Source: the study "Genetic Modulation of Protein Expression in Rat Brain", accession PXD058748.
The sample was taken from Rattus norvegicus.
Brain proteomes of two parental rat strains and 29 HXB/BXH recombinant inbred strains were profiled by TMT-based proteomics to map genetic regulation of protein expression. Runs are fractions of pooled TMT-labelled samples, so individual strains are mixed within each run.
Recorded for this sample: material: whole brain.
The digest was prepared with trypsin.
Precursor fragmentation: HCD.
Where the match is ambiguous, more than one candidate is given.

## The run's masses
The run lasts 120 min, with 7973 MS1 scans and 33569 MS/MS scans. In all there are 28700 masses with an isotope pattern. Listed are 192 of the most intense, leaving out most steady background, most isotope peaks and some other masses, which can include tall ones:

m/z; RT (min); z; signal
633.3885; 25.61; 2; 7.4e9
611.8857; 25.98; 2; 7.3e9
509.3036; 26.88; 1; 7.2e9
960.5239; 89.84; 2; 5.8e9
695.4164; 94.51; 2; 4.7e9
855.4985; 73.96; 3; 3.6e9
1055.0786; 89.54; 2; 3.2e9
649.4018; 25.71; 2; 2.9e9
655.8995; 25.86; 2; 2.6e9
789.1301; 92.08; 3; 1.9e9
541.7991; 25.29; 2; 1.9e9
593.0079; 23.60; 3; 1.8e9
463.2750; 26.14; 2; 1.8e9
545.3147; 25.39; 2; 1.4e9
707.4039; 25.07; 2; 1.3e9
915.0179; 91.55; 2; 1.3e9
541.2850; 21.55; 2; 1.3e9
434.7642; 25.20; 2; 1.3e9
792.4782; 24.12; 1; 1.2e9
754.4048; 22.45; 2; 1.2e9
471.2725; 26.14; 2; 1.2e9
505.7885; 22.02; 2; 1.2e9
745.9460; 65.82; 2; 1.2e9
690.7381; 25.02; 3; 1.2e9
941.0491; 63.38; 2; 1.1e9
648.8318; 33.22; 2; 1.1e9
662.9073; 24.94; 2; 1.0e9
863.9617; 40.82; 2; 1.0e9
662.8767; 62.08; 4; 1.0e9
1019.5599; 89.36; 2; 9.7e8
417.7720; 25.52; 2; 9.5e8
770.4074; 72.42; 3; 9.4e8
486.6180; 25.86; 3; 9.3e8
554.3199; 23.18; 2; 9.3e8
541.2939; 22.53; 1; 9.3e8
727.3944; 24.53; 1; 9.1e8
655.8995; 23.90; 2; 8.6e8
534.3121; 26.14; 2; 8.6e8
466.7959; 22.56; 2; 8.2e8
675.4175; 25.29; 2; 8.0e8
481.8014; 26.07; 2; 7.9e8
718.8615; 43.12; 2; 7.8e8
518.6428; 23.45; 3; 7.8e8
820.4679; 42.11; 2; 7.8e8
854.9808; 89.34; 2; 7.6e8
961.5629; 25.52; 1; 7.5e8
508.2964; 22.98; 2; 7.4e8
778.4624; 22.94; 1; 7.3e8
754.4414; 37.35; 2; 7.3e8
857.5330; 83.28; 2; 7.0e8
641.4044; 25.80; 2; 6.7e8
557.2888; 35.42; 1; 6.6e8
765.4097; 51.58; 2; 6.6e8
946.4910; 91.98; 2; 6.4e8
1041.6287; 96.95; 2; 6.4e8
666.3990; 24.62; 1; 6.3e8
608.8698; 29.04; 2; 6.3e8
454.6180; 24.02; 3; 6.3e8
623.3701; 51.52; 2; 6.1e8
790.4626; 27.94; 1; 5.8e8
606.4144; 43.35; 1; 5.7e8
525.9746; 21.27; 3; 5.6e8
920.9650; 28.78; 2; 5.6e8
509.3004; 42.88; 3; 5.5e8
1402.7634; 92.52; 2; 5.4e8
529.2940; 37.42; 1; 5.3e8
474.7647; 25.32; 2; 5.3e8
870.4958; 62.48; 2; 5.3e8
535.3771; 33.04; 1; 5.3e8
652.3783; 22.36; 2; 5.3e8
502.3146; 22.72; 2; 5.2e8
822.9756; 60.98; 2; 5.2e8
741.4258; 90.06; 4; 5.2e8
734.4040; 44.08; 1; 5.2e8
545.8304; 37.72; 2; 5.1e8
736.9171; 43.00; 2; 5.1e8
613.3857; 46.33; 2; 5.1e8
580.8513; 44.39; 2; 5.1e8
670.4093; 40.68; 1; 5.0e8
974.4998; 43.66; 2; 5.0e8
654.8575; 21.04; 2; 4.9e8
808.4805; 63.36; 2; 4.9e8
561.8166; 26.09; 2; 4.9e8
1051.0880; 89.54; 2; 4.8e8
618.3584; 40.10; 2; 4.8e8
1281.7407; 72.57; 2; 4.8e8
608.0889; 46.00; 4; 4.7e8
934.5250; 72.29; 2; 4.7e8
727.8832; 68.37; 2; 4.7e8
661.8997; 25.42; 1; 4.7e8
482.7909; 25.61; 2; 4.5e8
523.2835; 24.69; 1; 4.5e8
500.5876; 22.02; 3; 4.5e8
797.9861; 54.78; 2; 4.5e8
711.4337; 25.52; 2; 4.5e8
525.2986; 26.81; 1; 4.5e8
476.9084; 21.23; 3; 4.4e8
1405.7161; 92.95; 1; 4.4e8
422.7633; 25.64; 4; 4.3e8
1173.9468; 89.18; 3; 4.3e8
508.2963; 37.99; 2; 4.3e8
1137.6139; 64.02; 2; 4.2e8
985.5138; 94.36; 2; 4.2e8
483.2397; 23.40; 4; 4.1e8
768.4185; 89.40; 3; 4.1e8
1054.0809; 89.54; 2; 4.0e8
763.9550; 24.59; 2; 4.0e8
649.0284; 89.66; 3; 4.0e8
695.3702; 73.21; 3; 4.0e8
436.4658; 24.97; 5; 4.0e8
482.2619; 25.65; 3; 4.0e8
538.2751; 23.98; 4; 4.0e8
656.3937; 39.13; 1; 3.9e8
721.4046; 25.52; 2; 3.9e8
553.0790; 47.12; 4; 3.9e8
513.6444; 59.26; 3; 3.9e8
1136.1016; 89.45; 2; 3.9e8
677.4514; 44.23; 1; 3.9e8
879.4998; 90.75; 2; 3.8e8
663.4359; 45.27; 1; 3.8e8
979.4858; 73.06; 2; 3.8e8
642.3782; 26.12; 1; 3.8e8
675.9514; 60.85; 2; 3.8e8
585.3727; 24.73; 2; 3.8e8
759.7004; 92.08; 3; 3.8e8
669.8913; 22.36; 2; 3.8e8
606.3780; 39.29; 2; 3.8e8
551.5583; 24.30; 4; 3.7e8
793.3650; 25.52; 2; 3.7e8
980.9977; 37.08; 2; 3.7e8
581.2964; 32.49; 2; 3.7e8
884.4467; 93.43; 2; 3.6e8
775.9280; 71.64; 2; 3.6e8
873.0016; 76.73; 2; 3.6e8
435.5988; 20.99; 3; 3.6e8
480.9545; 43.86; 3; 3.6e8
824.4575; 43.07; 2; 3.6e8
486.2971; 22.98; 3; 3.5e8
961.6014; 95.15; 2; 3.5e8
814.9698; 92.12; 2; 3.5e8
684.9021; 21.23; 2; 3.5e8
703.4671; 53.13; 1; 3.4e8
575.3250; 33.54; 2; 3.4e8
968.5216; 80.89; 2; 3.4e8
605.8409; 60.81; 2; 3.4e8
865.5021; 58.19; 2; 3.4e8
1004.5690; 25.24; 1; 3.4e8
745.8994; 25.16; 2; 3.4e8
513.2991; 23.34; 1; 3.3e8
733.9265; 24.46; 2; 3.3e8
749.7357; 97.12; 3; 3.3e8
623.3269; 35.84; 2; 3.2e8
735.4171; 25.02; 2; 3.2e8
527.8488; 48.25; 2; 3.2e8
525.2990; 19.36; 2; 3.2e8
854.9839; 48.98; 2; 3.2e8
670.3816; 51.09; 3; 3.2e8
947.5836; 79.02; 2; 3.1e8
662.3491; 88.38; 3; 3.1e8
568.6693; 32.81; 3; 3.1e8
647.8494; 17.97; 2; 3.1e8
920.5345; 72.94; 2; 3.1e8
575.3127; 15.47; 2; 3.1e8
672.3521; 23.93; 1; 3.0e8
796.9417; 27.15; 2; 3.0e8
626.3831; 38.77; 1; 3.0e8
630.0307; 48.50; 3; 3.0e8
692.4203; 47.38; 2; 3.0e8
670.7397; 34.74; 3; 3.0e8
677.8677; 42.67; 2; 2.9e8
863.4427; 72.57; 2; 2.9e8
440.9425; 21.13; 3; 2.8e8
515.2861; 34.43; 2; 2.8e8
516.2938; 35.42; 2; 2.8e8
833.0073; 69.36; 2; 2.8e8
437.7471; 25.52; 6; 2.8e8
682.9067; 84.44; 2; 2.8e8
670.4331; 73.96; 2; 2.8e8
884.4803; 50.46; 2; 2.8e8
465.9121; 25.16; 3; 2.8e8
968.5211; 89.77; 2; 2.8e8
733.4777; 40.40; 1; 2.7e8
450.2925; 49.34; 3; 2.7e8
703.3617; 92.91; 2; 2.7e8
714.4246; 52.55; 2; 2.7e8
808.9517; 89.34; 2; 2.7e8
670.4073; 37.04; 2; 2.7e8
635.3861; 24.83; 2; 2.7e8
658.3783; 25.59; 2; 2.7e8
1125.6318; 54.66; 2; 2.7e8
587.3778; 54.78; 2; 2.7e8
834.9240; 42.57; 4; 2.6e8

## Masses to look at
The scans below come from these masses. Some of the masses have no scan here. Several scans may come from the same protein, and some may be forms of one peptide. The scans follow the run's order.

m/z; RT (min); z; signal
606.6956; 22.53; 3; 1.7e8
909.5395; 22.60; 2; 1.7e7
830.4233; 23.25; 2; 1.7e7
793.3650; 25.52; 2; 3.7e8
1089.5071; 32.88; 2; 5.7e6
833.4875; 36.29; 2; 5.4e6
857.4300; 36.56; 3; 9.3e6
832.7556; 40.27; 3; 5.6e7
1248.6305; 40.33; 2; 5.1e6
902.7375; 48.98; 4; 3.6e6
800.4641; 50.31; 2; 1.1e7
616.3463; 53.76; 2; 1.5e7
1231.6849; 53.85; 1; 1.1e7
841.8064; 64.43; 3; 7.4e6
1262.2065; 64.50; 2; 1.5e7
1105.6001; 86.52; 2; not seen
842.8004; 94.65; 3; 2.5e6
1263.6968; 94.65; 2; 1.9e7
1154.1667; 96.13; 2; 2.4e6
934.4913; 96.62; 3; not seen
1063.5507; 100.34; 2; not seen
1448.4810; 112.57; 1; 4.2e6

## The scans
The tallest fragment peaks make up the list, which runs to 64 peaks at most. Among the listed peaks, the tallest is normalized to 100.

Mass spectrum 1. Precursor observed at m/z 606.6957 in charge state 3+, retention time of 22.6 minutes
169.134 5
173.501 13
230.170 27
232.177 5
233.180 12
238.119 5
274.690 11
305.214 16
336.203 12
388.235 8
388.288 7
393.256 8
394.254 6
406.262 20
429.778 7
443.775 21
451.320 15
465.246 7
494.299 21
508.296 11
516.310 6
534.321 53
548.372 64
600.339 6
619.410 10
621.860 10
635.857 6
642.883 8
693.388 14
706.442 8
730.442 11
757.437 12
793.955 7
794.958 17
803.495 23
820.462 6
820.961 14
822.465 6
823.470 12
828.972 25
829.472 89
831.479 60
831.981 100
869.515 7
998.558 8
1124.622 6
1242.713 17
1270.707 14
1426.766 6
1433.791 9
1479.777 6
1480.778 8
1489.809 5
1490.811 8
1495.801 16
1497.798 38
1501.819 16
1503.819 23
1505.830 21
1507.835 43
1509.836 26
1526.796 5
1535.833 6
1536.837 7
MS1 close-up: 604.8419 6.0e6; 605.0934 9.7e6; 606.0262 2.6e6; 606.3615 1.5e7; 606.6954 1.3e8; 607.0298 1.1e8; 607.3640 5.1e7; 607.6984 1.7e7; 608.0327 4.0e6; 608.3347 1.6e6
Peaks accounted for:
y(2)++	274.69
cleaved tag	305.21
b(1)	406.26
b(5)++	443.78
y(1)	451.32
b(6)++	508.30
b(2)-H2O	516.31
b(2)	534.32
y(2)	548.37
b(8)++	600.34
y(3)	619.41
b(9)++	635.86
y(9)++	642.88
y(4)	706.44
b(4)	730.44
y(5)	803.50
b(5)-NH3	869.52
b(6)-NH3	998.56
a(9)	1242.71
b(9)	1270.71
Ranked matches:
#1 (tmtpro)-TQPVREPSAPK(tmtpro), secure, 99%
Source protein: Neural cell adhesion molecule 1 (Ncam1, P13596)

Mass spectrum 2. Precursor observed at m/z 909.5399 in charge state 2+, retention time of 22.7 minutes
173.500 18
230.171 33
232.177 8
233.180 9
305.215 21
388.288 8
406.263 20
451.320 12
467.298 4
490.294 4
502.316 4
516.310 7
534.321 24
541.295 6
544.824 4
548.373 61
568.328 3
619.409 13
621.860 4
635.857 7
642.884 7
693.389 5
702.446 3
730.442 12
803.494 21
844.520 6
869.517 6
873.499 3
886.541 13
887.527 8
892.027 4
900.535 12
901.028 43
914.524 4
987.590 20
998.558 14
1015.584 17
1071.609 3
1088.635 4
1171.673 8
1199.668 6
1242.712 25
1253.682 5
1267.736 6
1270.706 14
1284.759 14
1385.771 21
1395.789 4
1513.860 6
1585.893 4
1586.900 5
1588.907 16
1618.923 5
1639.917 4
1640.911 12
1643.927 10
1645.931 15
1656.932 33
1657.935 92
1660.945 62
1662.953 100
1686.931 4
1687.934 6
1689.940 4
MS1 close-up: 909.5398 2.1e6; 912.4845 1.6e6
Same neutral mass as scan 1, at another charge and at about the same time. Recurring here: scan 1's b(4), b(9), b(9)++, y(1), y(2), y(3), y(5) and y(9)++.
Peaks accounted for:
cleaved tag	305.22
b(1)	406.26
y(1)	451.32
b(2)-H2O	516.31
b(2)	534.32
y(7)++	544.82
y(2)	548.37
y(3)	619.41
b(9)++	635.86
y(9)++	642.88
a(4)	702.45
b(4)	730.44
y(5)	803.49
b(5)-NH3	869.52
b(5)	886.54
parent-H2O++	900.54
parent-NH3++	901.03
y(6)-H2O	914.52
a(6)	987.59
b(6)-NH3	998.56
b(6)	1015.58
y(7)-NH3	1071.61
y(7)	1088.64
a(8)	1171.67
b(8)	1199.67
a(9)	1242.71
b(9)-NH3	1253.68
y(9)-NH3	1267.74
b(9)	1270.71
y(9)	1284.76
y(10)-NH3	1395.79
Ranked matches:
#1 (tmtpro)-TQPVREPSAPK(tmtpro), secure, 99%
Source protein: Neural cell adhesion molecule 1 (Ncam1, P13596)

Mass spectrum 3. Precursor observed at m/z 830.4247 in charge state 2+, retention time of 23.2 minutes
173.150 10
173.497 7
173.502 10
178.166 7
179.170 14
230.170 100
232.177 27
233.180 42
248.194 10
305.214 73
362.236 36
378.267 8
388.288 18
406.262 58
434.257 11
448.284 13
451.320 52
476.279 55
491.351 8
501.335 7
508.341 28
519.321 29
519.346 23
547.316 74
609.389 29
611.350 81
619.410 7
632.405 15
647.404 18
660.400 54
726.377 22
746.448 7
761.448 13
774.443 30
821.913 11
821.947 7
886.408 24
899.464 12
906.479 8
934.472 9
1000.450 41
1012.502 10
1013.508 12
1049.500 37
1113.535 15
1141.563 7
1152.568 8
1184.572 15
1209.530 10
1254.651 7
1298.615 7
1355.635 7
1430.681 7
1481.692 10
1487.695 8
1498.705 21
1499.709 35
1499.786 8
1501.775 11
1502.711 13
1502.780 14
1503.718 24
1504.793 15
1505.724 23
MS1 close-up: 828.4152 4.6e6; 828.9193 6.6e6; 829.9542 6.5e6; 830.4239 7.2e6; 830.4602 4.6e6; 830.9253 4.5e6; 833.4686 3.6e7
Peaks accounted for:
cleaved tag	305.21
b(1)	362.24
a(2)	448.28
y(1)	451.32
b(2)	476.28
a(3)	519.32
b(3)	547.32
y(2)	611.35
a(4)	632.41
b(4)	660.40
y(3)	726.38
a(5)	746.45
b(5)	774.44
parent-NH3++	821.91
y(4)	886.41
a(6)	906.48
b(6)	934.47
y(5)	1000.45
b(7)	1049.50
y(6)	1113.54
y(7)	1184.57
b(8)	1209.53
y(8)	1298.62
Ranked matches:
#1 (tmtpro)-GNALNC(cam)DC(cam)K(tmtpro), secure, 99%
Source protein: Leucine-rich repeat LGI family, member 3 (Lgi3, D3ZN61)
Probable co-eluting peptide: (tmtpro)-TLQNC(cam)ETGK(tmtpro) (2+), giving y(2) 508.34, b(2) 519.35, y(3) 609.39, b(3) 647.40, b(4) 761.45, y(6) 1012.50

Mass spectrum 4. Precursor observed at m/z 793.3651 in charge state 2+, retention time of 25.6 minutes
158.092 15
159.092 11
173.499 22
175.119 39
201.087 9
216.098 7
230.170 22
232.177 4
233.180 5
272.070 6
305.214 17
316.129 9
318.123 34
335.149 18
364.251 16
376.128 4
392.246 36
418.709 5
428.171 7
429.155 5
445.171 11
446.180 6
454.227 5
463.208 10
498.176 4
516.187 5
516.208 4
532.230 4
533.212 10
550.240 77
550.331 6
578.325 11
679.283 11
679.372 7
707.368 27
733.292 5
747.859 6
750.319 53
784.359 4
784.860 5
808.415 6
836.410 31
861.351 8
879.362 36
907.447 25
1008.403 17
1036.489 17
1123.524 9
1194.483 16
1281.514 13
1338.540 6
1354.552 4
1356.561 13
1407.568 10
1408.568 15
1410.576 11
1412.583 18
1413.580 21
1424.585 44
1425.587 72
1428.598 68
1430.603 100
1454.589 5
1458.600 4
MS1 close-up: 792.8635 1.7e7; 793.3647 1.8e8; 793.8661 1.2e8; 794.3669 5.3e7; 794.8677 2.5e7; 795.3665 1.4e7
Peaks accounted for:
y(1)-NH3	158.09
Imm-W	159.09
y(1)	175.12
internal EA	201.09
internal SQ	216.10
cleaved tag	305.21
internal WE	316.13
y(2)-NH3	318.12
y(2)	335.15
a(1)	364.25
internal SQC(cam)	376.13
b(1)	392.25
internal WEE	445.17
y(3)-NH3	446.18
y(3)	463.21
internal WEEA	516.21
y(4)-H2O	532.23
y(4)-NH3	533.21
y(4)	550.24
a(2)	550.33
b(2)	578.33
y(5)	679.28
a(3)	679.37
b(3)	707.37
y(6)-NH3	733.29
y(6)	750.32
parent-H2O++	784.36
parent-H2O++ isotope	784.86
a(4)	808.42
b(4)	836.41
y(7)-H2O	861.35
y(7)	879.36
b(5)	907.45
y(8)	1008.40
b(6)	1036.49
b(7)	1123.52
y(9)	1194.48
Ranked matches:
#1 (tmtpro)-SWEEAESQC(cam)R, secure, 99%
Source protein: Brevican core protein (Bcan, P55068)

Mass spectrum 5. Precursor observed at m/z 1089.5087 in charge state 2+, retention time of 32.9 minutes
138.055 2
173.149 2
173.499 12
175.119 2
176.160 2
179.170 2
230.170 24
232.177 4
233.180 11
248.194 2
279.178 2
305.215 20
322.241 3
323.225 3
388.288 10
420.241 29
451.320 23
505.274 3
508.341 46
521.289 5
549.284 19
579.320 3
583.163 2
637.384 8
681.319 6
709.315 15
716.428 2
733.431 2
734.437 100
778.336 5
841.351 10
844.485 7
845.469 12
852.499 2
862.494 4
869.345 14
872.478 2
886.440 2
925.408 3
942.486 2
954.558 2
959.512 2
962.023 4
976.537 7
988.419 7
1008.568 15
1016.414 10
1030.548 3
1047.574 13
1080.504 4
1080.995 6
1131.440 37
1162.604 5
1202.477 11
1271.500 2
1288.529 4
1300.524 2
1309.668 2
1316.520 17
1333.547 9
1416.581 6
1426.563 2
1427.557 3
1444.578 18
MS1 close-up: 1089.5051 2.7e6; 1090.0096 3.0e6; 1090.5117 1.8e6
Peaks accounted for:
cleaved tag	305.22
b(1)	420.24
y(1)	451.32
y(2)	508.34
a(2)	521.29
b(2)	549.28
internal C(cam)C(cam)FD	583.16
y(3)	637.38
a(3)	681.32
b(3)	709.32
y(4)-H2O	716.43
y(4)	734.44
a(4)	841.35
y(5)-H2O	844.49
y(5)-NH3	845.47
y(5)	862.49
b(4)	869.35
y(6)-NH3	959.51
y(6)	976.54
a(5)	988.42
b(5)	1016.41
y(7)-NH3	1030.55
y(7)	1047.57
parent-H2O++	1080.50
parent-NH3++	1081.00
b(6)	1131.44
y(8)	1162.60
b(7)	1202.48
a(8)	1288.53
y(9)	1309.67
b(8)	1316.52
a(9)	1416.58
b(9)-H2O	1426.56
b(9)-NH3	1427.56
b(9)	1444.58
Ranked matches:
#1 (tmtpro)-DEC(cam)C(cam)FDANQPEGK(tmtpro), secure, 99%
Source protein: Disintegrin and metalloproteinase domain-containing protein 10 (Adam10, Q10743)

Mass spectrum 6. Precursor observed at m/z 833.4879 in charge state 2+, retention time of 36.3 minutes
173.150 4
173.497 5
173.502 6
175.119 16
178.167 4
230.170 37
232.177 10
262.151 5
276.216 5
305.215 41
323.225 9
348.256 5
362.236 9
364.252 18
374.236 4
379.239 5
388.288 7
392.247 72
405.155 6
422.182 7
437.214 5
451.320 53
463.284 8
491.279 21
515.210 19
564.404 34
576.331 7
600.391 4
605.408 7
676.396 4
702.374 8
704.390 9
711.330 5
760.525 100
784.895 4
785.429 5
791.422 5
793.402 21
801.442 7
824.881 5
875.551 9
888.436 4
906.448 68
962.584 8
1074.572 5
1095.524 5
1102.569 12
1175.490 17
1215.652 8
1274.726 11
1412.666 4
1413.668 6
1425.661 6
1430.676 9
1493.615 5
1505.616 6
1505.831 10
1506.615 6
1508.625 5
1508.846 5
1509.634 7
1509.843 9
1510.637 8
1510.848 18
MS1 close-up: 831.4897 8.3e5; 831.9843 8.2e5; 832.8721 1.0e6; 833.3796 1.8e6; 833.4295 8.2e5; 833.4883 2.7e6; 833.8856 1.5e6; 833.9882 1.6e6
Peaks accounted for:
cleaved tag	305.22
a(1)	364.25
b(1)	392.25
y(1)	451.32
internal PSQSD	515.21
y(2)	564.40
b(3)	576.33
a(4)	676.40
b(4)	704.39
y(4)	760.53
b(5)	791.42
y(5)	875.55
b(6)-H2O	888.44
b(6)	906.45
y(6)	962.58
a(8)	1074.57
b(8)	1102.57
b(9)	1215.65
y(9)	1274.73
Ranked matches:
#1 (tmtpro)-SPSQSDPVLK(tmtpro), secure, 99%
Source protein: Glyoxalase domain-containing protein 4 (Glod4, Q5I0D1)

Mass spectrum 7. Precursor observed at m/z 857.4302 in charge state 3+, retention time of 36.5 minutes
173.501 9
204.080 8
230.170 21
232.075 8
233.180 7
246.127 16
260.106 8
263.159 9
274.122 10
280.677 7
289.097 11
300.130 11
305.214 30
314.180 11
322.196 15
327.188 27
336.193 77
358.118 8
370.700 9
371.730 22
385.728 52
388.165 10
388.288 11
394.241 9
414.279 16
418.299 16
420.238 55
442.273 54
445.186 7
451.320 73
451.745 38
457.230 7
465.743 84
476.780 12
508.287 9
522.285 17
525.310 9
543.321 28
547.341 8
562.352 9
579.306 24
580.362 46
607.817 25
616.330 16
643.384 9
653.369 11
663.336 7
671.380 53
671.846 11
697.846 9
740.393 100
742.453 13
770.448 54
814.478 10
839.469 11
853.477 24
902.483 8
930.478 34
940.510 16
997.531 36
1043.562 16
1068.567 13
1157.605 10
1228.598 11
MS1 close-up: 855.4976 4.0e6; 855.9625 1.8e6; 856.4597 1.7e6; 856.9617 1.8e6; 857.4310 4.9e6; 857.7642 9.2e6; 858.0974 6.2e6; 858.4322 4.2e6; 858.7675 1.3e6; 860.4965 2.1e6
Peaks accounted for:
internal C(cam)A-CO	204.08
internal C(cam)A	232.08
internal C(cam)I-CO	246.13
internal VC(cam)	260.11
b(2)-H2O++	263.16
internal C(cam)I	274.12
internal QC(cam)	289.10
internal NGQ	300.13
cleaved tag	305.21
b(3)-H2O++	327.19
b(3)++	336.19
y(3)++	370.70
b(4)++	385.73
internal QVC(cam)	388.17
a(1)	414.28
b(1)	442.27
internal C(cam)ING	445.19
y(1)	451.32
b(5)-NH3++	457.23
b(5)++	465.74
b(6)++	522.29
b(2)-H2O	525.31
b(2)	543.32
y(2)-H2O	562.35
b(7)++	579.31
y(2)	580.36
b(8)++	607.82
a(3)	643.38
b(3)-H2O	653.37
b(9)-NH3++	663.34
b(3)	671.38
b(9)++	671.85
y(3)	740.39
a(4)	742.45
b(4)	770.45
y(4)	853.48
a(5)	902.48
b(5)	930.48
y(5)	940.51
y(6)	997.53
b(6)	1043.56
y(7)	1068.57
b(7)	1157.61
y(8)	1228.60
Ranked matches:
#1 (tmtpro)-HTQVC(cam)INGQC(cam)AGSIC(cam)EK(tmtpro), secure, 99%
Source protein: Disintegrin and metalloproteinase domain-containing protein 10 (Adam10, Q10743)

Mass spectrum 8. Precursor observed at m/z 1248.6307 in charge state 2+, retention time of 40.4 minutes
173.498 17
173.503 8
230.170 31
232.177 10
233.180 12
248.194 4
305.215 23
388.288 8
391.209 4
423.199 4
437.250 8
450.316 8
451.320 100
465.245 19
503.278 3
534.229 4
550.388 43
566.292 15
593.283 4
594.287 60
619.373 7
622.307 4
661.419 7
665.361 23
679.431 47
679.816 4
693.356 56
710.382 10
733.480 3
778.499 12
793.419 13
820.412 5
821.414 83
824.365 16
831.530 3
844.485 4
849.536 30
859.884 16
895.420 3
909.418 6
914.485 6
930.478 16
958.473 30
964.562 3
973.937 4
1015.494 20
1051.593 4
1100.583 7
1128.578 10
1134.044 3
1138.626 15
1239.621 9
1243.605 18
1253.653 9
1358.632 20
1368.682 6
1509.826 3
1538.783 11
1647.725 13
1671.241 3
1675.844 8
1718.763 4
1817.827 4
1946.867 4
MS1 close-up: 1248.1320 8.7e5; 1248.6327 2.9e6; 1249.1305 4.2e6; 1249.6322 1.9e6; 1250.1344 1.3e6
Peaks accounted for:
cleaved tag	305.22
internal HGID	423.20
a(1)	437.25
y(1)	451.32
b(1)	465.25
y(2)	550.39
a(2)	566.29
b(2)	594.29
b(8)++	622.31
y(3)-H2O	661.42
a(3)	665.36
y(3)	679.43
b(9)++	679.82
b(3)	693.36
y(4)	778.50
a(4)	793.42
b(4)	821.41
b(12)++	824.37
y(5)-H2O	831.53
y(5)	849.54
b(13)++	859.88
b(14)++	909.42
a(5)	930.48
b(5)	958.47
y(6)	964.56
b(15)++	973.94
b(6)	1015.49
y(7)	1051.59
a(7)	1100.58
b(7)	1128.58
y(8)	1138.63
parent-H2O++	1239.62
b(8)	1243.61
y(9)	1253.65
b(9)	1358.63
y(10)	1368.68
y(12)	1538.78
b(12)	1647.73
y(13)	1675.84
b(13)	1718.76
b(14)	1817.83
b(15)	1946.87
Ranked matches:
#1 (tmtpro)-C(cam)EVQHGIDDSSDAVEVK(tmtpro), secure, 99%
Source protein: Brevican core protein (Bcan, P55068)

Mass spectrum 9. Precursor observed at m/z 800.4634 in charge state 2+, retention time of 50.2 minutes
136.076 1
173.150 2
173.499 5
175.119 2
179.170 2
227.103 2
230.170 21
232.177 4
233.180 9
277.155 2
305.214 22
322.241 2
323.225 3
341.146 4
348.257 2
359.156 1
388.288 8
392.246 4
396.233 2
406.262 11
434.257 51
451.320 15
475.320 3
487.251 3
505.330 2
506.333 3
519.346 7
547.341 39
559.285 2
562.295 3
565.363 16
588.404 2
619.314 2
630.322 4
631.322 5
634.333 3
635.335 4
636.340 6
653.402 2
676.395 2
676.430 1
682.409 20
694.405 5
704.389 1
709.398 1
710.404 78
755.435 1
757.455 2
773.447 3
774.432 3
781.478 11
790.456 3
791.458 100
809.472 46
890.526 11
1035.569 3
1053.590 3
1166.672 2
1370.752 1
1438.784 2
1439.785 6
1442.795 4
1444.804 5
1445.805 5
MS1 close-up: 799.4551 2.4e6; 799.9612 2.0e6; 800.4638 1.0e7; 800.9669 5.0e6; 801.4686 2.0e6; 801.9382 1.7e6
Peaks accounted for:
Imm-Y	136.08
internal PE	227.10
internal LY	277.16
cleaved tag	305.21
internal PEN	341.15
y(4)++	396.23
a(1)	406.26
b(1)	434.26
y(1)	451.32
a(2)	519.35
b(2)	547.34
y(2)	565.36
y(3)-H2O	676.40
a(3)	682.41
y(3)	694.41
b(3)	710.40
y(4)-H2O	773.45
y(4)-NH3	774.43
a(4)	781.48
y(4)	791.46
b(4)	809.47
y(5)	890.53
b(6)	1035.57
y(6)	1053.59
y(7)	1166.67
Ranked matches:
#1 (tmtpro)-ELYVPENK(tmtpro), secure, 99%
Source protein: Bifunctional 3'-phosphoadenosine 5'-phosphosulfate synthase 1 (Papss1, A0A0G2K0L0)

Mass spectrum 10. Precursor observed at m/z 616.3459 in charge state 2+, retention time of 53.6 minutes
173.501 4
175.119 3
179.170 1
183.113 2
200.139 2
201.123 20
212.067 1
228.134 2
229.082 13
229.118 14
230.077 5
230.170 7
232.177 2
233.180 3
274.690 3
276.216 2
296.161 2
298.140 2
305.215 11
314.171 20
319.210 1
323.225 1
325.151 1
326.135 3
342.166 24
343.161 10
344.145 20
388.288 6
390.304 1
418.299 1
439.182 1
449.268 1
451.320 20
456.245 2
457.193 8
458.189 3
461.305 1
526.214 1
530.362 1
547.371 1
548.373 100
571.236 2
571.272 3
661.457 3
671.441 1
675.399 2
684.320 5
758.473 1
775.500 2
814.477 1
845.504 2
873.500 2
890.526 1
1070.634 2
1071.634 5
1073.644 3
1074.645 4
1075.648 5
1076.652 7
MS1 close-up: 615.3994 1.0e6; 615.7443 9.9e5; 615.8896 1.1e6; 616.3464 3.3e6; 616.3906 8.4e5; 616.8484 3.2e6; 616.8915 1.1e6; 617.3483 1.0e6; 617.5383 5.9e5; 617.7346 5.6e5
Peaks accounted for:
internal NL-CO	200.14
internal DI-CO	201.12
internal NL	228.13
b(2)	229.08
internal DI	229.12
internal DN	230.08
cleaved tag	305.22
a(3)	314.17
b(3)	342.17
internal IDN	343.16
internal DID	344.15
b(4)-H2O	439.18
y(1)	451.32
internal IDNL	456.25
b(4)	457.19
internal DIDN	458.19
y(2)-H2O	530.36
y(2)	548.37
b(5)	571.24
y(3)	661.46
b(6)	684.32
y(4)-NH3	758.47
y(4)	775.50
y(5)-NH3	873.50
y(5)	890.53
Ranked matches:
#1 (ac)-ADIDNLPK(tmtpro), secure, 99%
Source protein: RCG48740, isoform CRA_b (Nap1l1, A6IGG8)

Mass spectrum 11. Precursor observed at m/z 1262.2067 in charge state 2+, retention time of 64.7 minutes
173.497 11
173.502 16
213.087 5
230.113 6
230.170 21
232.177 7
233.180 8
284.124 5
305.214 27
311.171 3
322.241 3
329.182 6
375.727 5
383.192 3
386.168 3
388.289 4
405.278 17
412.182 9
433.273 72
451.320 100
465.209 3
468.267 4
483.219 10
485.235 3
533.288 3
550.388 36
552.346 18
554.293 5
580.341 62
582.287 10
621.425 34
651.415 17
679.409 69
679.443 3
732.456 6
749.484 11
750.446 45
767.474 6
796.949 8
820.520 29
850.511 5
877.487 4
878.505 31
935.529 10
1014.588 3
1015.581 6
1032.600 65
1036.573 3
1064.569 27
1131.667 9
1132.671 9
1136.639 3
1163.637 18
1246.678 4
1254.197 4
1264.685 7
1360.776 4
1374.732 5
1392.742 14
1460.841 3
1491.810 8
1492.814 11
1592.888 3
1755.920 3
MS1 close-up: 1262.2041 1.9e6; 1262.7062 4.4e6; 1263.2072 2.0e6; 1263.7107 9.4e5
Peaks accounted for:
internal PD	213.09
internal TQ	230.11
internal PDA	284.12
cleaved tag	305.21
internal VTQ-H2O	311.17
internal VTQ	329.18
internal VPDA	383.19
internal AQGE	386.17
a(1)	405.28
internal PDAQ	412.18
b(1)	433.27
y(1)	451.32
internal PDAQA	483.22
y(2)	550.39
a(2)	552.35
b(2)	580.34
internal PDAQAV	582.29
y(3)	621.43
a(3)	651.42
b(3)	679.41
y(4)-NH3	732.46
y(4)	749.48
b(4)	750.45
y(5)	820.52
a(5)	850.51
b(5)	878.51
b(6)	935.53
y(7)-H2O	1014.59
y(7)-NH3	1015.58
y(7)	1032.60
a(7)	1036.57
b(7)	1064.57
y(8)	1131.67
y(8) isotope	1132.67
b(8)	1163.64
b(9)-H2O	1246.68
b(9)	1264.69
y(10)	1360.78
b(10)-H2O	1374.73
b(10)	1392.74
b(11)	1491.81
b(11) isotope	1492.81
Ranked matches:
#1 (tmtpro)-QFVAQGEVTQVPDAQAVK(tmtpro), secure, 99%
Source protein: Leucine-rich repeat LGI family, member 3 (Lgi3, D3ZN61)

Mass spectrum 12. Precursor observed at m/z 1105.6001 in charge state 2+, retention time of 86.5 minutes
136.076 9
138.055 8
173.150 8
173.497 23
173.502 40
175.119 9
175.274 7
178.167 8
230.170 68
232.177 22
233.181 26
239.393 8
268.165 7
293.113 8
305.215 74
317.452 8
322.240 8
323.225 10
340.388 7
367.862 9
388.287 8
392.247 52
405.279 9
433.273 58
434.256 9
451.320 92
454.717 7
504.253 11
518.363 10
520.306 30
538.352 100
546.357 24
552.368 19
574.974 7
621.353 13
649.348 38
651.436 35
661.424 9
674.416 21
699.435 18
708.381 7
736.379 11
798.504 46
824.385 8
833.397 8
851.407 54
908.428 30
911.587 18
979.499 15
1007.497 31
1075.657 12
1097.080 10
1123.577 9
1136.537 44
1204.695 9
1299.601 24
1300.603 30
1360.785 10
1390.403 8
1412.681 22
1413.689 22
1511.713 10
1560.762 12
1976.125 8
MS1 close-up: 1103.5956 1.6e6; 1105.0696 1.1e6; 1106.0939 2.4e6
Peaks accounted for:
Imm-Y	136.08
internal EY	293.11
cleaved tag	305.22
b(1)	392.25
y(1)	451.32
b(2)	520.31
y(2)	538.35
a(3)	621.35
b(3)	649.35
y(3)	651.44
a(4)	708.38
b(4)	736.38
y(4)	798.50
b(5)-H2O	833.40
b(5)	851.41
b(6)	908.43
y(5)	911.59
a(7)	979.50
b(7)	1007.50
parent-NH3++	1097.08
b(8)	1136.54
b(9)	1299.60
b(9) isotope	1300.60
b(10)	1412.68
b(10) isotope	1413.69
Ranked matches:
#1 (tmtpro)-SQESDGVEYIFISK(tmtpro), secure, 99%
Source protein: MAGUK p55 subfamily member 7 (Mpp7, Q5U2Y3)

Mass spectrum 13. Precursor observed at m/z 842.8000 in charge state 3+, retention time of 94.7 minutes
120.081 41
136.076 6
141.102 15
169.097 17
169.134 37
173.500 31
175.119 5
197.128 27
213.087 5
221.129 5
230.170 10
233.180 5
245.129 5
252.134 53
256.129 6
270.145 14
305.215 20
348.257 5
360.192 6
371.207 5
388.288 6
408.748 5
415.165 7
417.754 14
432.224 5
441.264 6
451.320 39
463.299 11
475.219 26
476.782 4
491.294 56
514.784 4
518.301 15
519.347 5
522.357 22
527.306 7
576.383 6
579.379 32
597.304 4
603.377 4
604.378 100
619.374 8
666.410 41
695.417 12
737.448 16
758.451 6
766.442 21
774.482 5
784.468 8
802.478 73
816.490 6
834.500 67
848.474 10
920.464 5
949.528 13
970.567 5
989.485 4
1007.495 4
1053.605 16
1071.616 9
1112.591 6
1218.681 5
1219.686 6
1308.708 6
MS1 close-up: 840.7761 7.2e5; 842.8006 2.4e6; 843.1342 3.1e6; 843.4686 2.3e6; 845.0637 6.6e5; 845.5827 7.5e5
Peaks accounted for:
Imm-F	120.08
Imm-Y	136.08
internal PA-CO	141.10
internal PA	169.10
internal PV-CO	169.13
internal PV	197.13
internal DP	213.09
internal FP	245.13
internal TPA-H2O	252.13
internal PAS	256.13
internal TPA	270.15
cleaved tag	305.22
internal PVY	360.19
y(6)-H2O++	408.75
y(6)++	417.75
y(1)	451.32
a(1)	463.30
internal PVYD	475.22
b(1)	491.29
y(2)	522.36
a(2)	576.38
y(3)	579.38
b(2)	604.38
y(4)	666.41
y(5)	737.45
a(4)	774.48
b(4)-H2O	784.47
b(4)	802.48
y(6)-H2O	816.49
y(6)	834.50
y(7)	949.53
b(6)	970.57
b(7)-H2O	1053.61
b(7)	1071.62
y(8)	1112.59
b(8)	1218.68
b(8) isotope	1219.69
y(10)	1308.71
Ranked matches:
#1 (tmtpro)-WLPTPATFPVYDPASGAK(tmtpro), secure, 99%
Source protein: Succinate-semialdehyde dehydrogenase, mitochondrial (Aldh5a1, P51650)

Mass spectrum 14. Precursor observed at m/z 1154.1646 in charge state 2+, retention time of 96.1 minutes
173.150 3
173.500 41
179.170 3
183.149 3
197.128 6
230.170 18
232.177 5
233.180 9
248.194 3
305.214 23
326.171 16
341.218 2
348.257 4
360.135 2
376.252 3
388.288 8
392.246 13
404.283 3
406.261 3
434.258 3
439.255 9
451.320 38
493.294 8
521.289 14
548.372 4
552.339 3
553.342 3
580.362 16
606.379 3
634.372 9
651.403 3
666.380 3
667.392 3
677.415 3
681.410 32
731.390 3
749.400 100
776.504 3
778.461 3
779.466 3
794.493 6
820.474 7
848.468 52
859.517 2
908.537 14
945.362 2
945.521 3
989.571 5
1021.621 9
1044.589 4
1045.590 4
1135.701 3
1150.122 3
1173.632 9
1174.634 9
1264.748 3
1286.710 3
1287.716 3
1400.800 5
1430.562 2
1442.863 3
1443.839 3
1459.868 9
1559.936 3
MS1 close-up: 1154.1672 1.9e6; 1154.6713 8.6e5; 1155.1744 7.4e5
Peaks accounted for:
internal VP	197.13
cleaved tag	305.21
internal PVE	326.17
internal ILN	341.22
b(1)	392.25
internal PVEI	439.26
y(1)	451.32
a(2)	493.29
b(2)	521.29
internal PVEIL	552.34
y(2)	580.36
a(3)	606.38
b(3)	634.37
internal PVEILN	666.38
y(3)	681.41
b(4)-H2O	731.39
b(4)	749.40
y(4)	794.49
a(5)	820.47
b(5)	848.47
y(5)	908.54
b(6)	945.52
y(6)	1021.62
b(7)	1044.59
b(7) isotope	1045.59
b(8)	1173.63
b(8) isotope	1174.63
b(9)	1286.71
b(9) isotope	1287.72
y(10)	1459.87
Ranked matches:
#1 (tmtpro)-SELDVPVEILNITEK(tmtpro), secure, 99%
Source protein: Protein strawberry notch homolog 1 (Sbno1, Q5BJL5)

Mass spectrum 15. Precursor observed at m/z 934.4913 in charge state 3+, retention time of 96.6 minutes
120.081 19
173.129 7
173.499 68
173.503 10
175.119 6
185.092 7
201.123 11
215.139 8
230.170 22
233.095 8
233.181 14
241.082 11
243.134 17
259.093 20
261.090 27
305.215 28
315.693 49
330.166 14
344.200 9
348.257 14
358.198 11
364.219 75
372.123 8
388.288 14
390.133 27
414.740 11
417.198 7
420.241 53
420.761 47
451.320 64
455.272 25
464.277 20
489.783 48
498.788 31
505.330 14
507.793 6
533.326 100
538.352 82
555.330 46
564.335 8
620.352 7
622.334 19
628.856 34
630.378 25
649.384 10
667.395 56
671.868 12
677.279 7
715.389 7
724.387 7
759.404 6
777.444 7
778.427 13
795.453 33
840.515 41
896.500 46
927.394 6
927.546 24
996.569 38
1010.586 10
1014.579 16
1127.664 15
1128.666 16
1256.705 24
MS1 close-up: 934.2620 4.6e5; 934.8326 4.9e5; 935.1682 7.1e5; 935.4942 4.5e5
Peaks accounted for:
Imm-F	120.08
internal LS-CO	173.13
internal LS	201.12
internal LT	215.14
internal EM-CO	233.10
internal EE-H2O	241.08
internal LE	243.13
internal EE	259.09
internal EM	261.09
cleaved tag	305.22
internal SLE	330.17
internal EME-H2O	372.12
internal EME	390.13
internal SSLE	417.20
b(1)	420.24
y(1)	451.32
a(2)	505.33
b(2)	533.33
y(2)	538.35
b(3)	630.38
y(3)-H2O	649.38
y(3)	667.40
y(4)-H2O	777.44
y(4)-NH3	778.43
y(4)	795.45
b(5)	840.52
y(5)	896.50
b(6)	927.55
b(7)-H2O	996.57
b(7)	1014.58
b(8)	1127.66
b(8) isotope	1128.67
b(9)	1256.71
Ranked matches:
#1 (tmtpro)-DLPPLSSLEMEEFLTQESK(tmtpro), probable, 90%
Source protein: Plexin C1 (Plxnc1, A0A8I5ZKT8)

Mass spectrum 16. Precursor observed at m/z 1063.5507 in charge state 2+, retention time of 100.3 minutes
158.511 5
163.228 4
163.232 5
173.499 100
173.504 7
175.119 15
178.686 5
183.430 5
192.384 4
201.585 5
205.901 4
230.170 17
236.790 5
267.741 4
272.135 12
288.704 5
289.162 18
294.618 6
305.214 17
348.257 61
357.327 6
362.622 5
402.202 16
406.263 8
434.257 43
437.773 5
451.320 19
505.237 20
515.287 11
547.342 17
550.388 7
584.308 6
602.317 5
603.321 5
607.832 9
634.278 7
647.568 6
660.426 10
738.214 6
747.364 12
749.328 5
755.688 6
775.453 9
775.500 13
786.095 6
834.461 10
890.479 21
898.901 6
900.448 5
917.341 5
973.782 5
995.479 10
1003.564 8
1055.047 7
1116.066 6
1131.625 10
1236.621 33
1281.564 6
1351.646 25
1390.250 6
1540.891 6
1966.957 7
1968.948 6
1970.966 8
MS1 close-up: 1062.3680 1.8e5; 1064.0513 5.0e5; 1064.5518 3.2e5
Peaks accounted for:
y(1)	175.12
y(2)-NH3	272.14
y(2)	289.16
cleaved tag	305.21
a(1)	406.26
b(1)	434.26
y(4)	505.24
b(2)	547.34
y(5)	634.28
b(3)	660.43
y(6)	747.36
b(4)	775.45
b(5)	890.48
y(8)	995.48
b(6)	1003.56
parent-NH3++	1055.05
b(7)	1131.63
y(10)	1236.62
y(11)	1351.65
Ranked matches:
#1 (tmtpro)-ELLDDLQTFLESENR, secure, 99%
Source protein: tRNA pseudouridine(55) synthase (Pus10, A0A0G2K0U8)

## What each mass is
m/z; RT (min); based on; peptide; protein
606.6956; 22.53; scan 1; (tmtpro)-TQPVREPSAPK(tmtpro); Ncam1
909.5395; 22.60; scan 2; (tmtpro)-TQPVREPSAPK(tmtpro); Ncam1
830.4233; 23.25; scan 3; (tmtpro)-GNALNC(cam)DC(cam)K(tmtpro); Lgi3
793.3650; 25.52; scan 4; (tmtpro)-SWEEAESQC(cam)R; Bcan
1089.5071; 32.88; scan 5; (tmtpro)-DEC(cam)C(cam)FDANQPEGK(tmtpro); Adam10
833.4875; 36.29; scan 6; (tmtpro)-SPSQSDPVLK(tmtpro); Glod4
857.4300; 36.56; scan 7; (tmtpro)-HTQVC(cam)INGQC(cam)AGSIC(cam)EK(tmtpro); Adam10
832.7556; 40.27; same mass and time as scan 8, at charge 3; (tmtpro)-C(cam)EVQHGIDDSSDAVEVK(tmtpro); Bcan
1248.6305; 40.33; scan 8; (tmtpro)-C(cam)EVQHGIDDSSDAVEVK(tmtpro); Bcan
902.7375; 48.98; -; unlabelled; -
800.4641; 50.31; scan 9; (tmtpro)-ELYVPENK(tmtpro); Papss1
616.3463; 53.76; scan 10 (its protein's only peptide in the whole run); (ac)-ADIDNLPK(tmtpro); Nap1l1 (rests on one peptide)
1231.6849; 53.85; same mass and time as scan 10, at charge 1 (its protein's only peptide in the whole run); (ac)-ADIDNLPK(tmtpro); Nap1l1 (rests on one peptide)
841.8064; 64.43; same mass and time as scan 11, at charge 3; (tmtpro)-QFVAQGEVTQVPDAQAVK(tmtpro); Lgi3
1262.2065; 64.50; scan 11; (tmtpro)-QFVAQGEVTQVPDAQAVK(tmtpro); Lgi3
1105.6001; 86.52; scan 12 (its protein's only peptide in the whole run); (tmtpro)-SQESDGVEYIFISK(tmtpro); Mpp7 (rests on one peptide)
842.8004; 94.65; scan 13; (tmtpro)-WLPTPATFPVYDPASGAK(tmtpro); Aldh5a1
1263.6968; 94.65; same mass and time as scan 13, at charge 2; (tmtpro)-WLPTPATFPVYDPASGAK(tmtpro); Aldh5a1
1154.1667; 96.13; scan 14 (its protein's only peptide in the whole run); (tmtpro)-SELDVPVEILNITEK(tmtpro); Sbno1 (rests on one peptide)
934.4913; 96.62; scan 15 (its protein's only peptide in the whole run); (tmtpro)-DLPPLSSLEMEEFLTQESK(tmtpro); Plxnc1 (rests on one peptide)
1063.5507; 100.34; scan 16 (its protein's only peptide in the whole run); (tmtpro)-ELLDDLQTFLESENR; Pus10 (rests on one peptide)
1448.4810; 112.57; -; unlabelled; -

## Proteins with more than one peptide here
- Scans 3 and 11: 2 peptides of Leucine-rich repeat LGI family, member 3 (Lgi3, D3ZN61). These scans cover residues 169-177 and 410-427 of its 548 residues.
- Scans 4 and 8: 2 peptides of Brevican core protein (Bcan, P55068). These scans cover residues 136-152 and 684-693 of its 883 residues.
- Scans 5 and 7: 2 peptides of Disintegrin and metalloproteinase domain-containing protein 10 (Adam10, Q10743). These scans cover residues 482-494 and 559-575 of its 749 residues.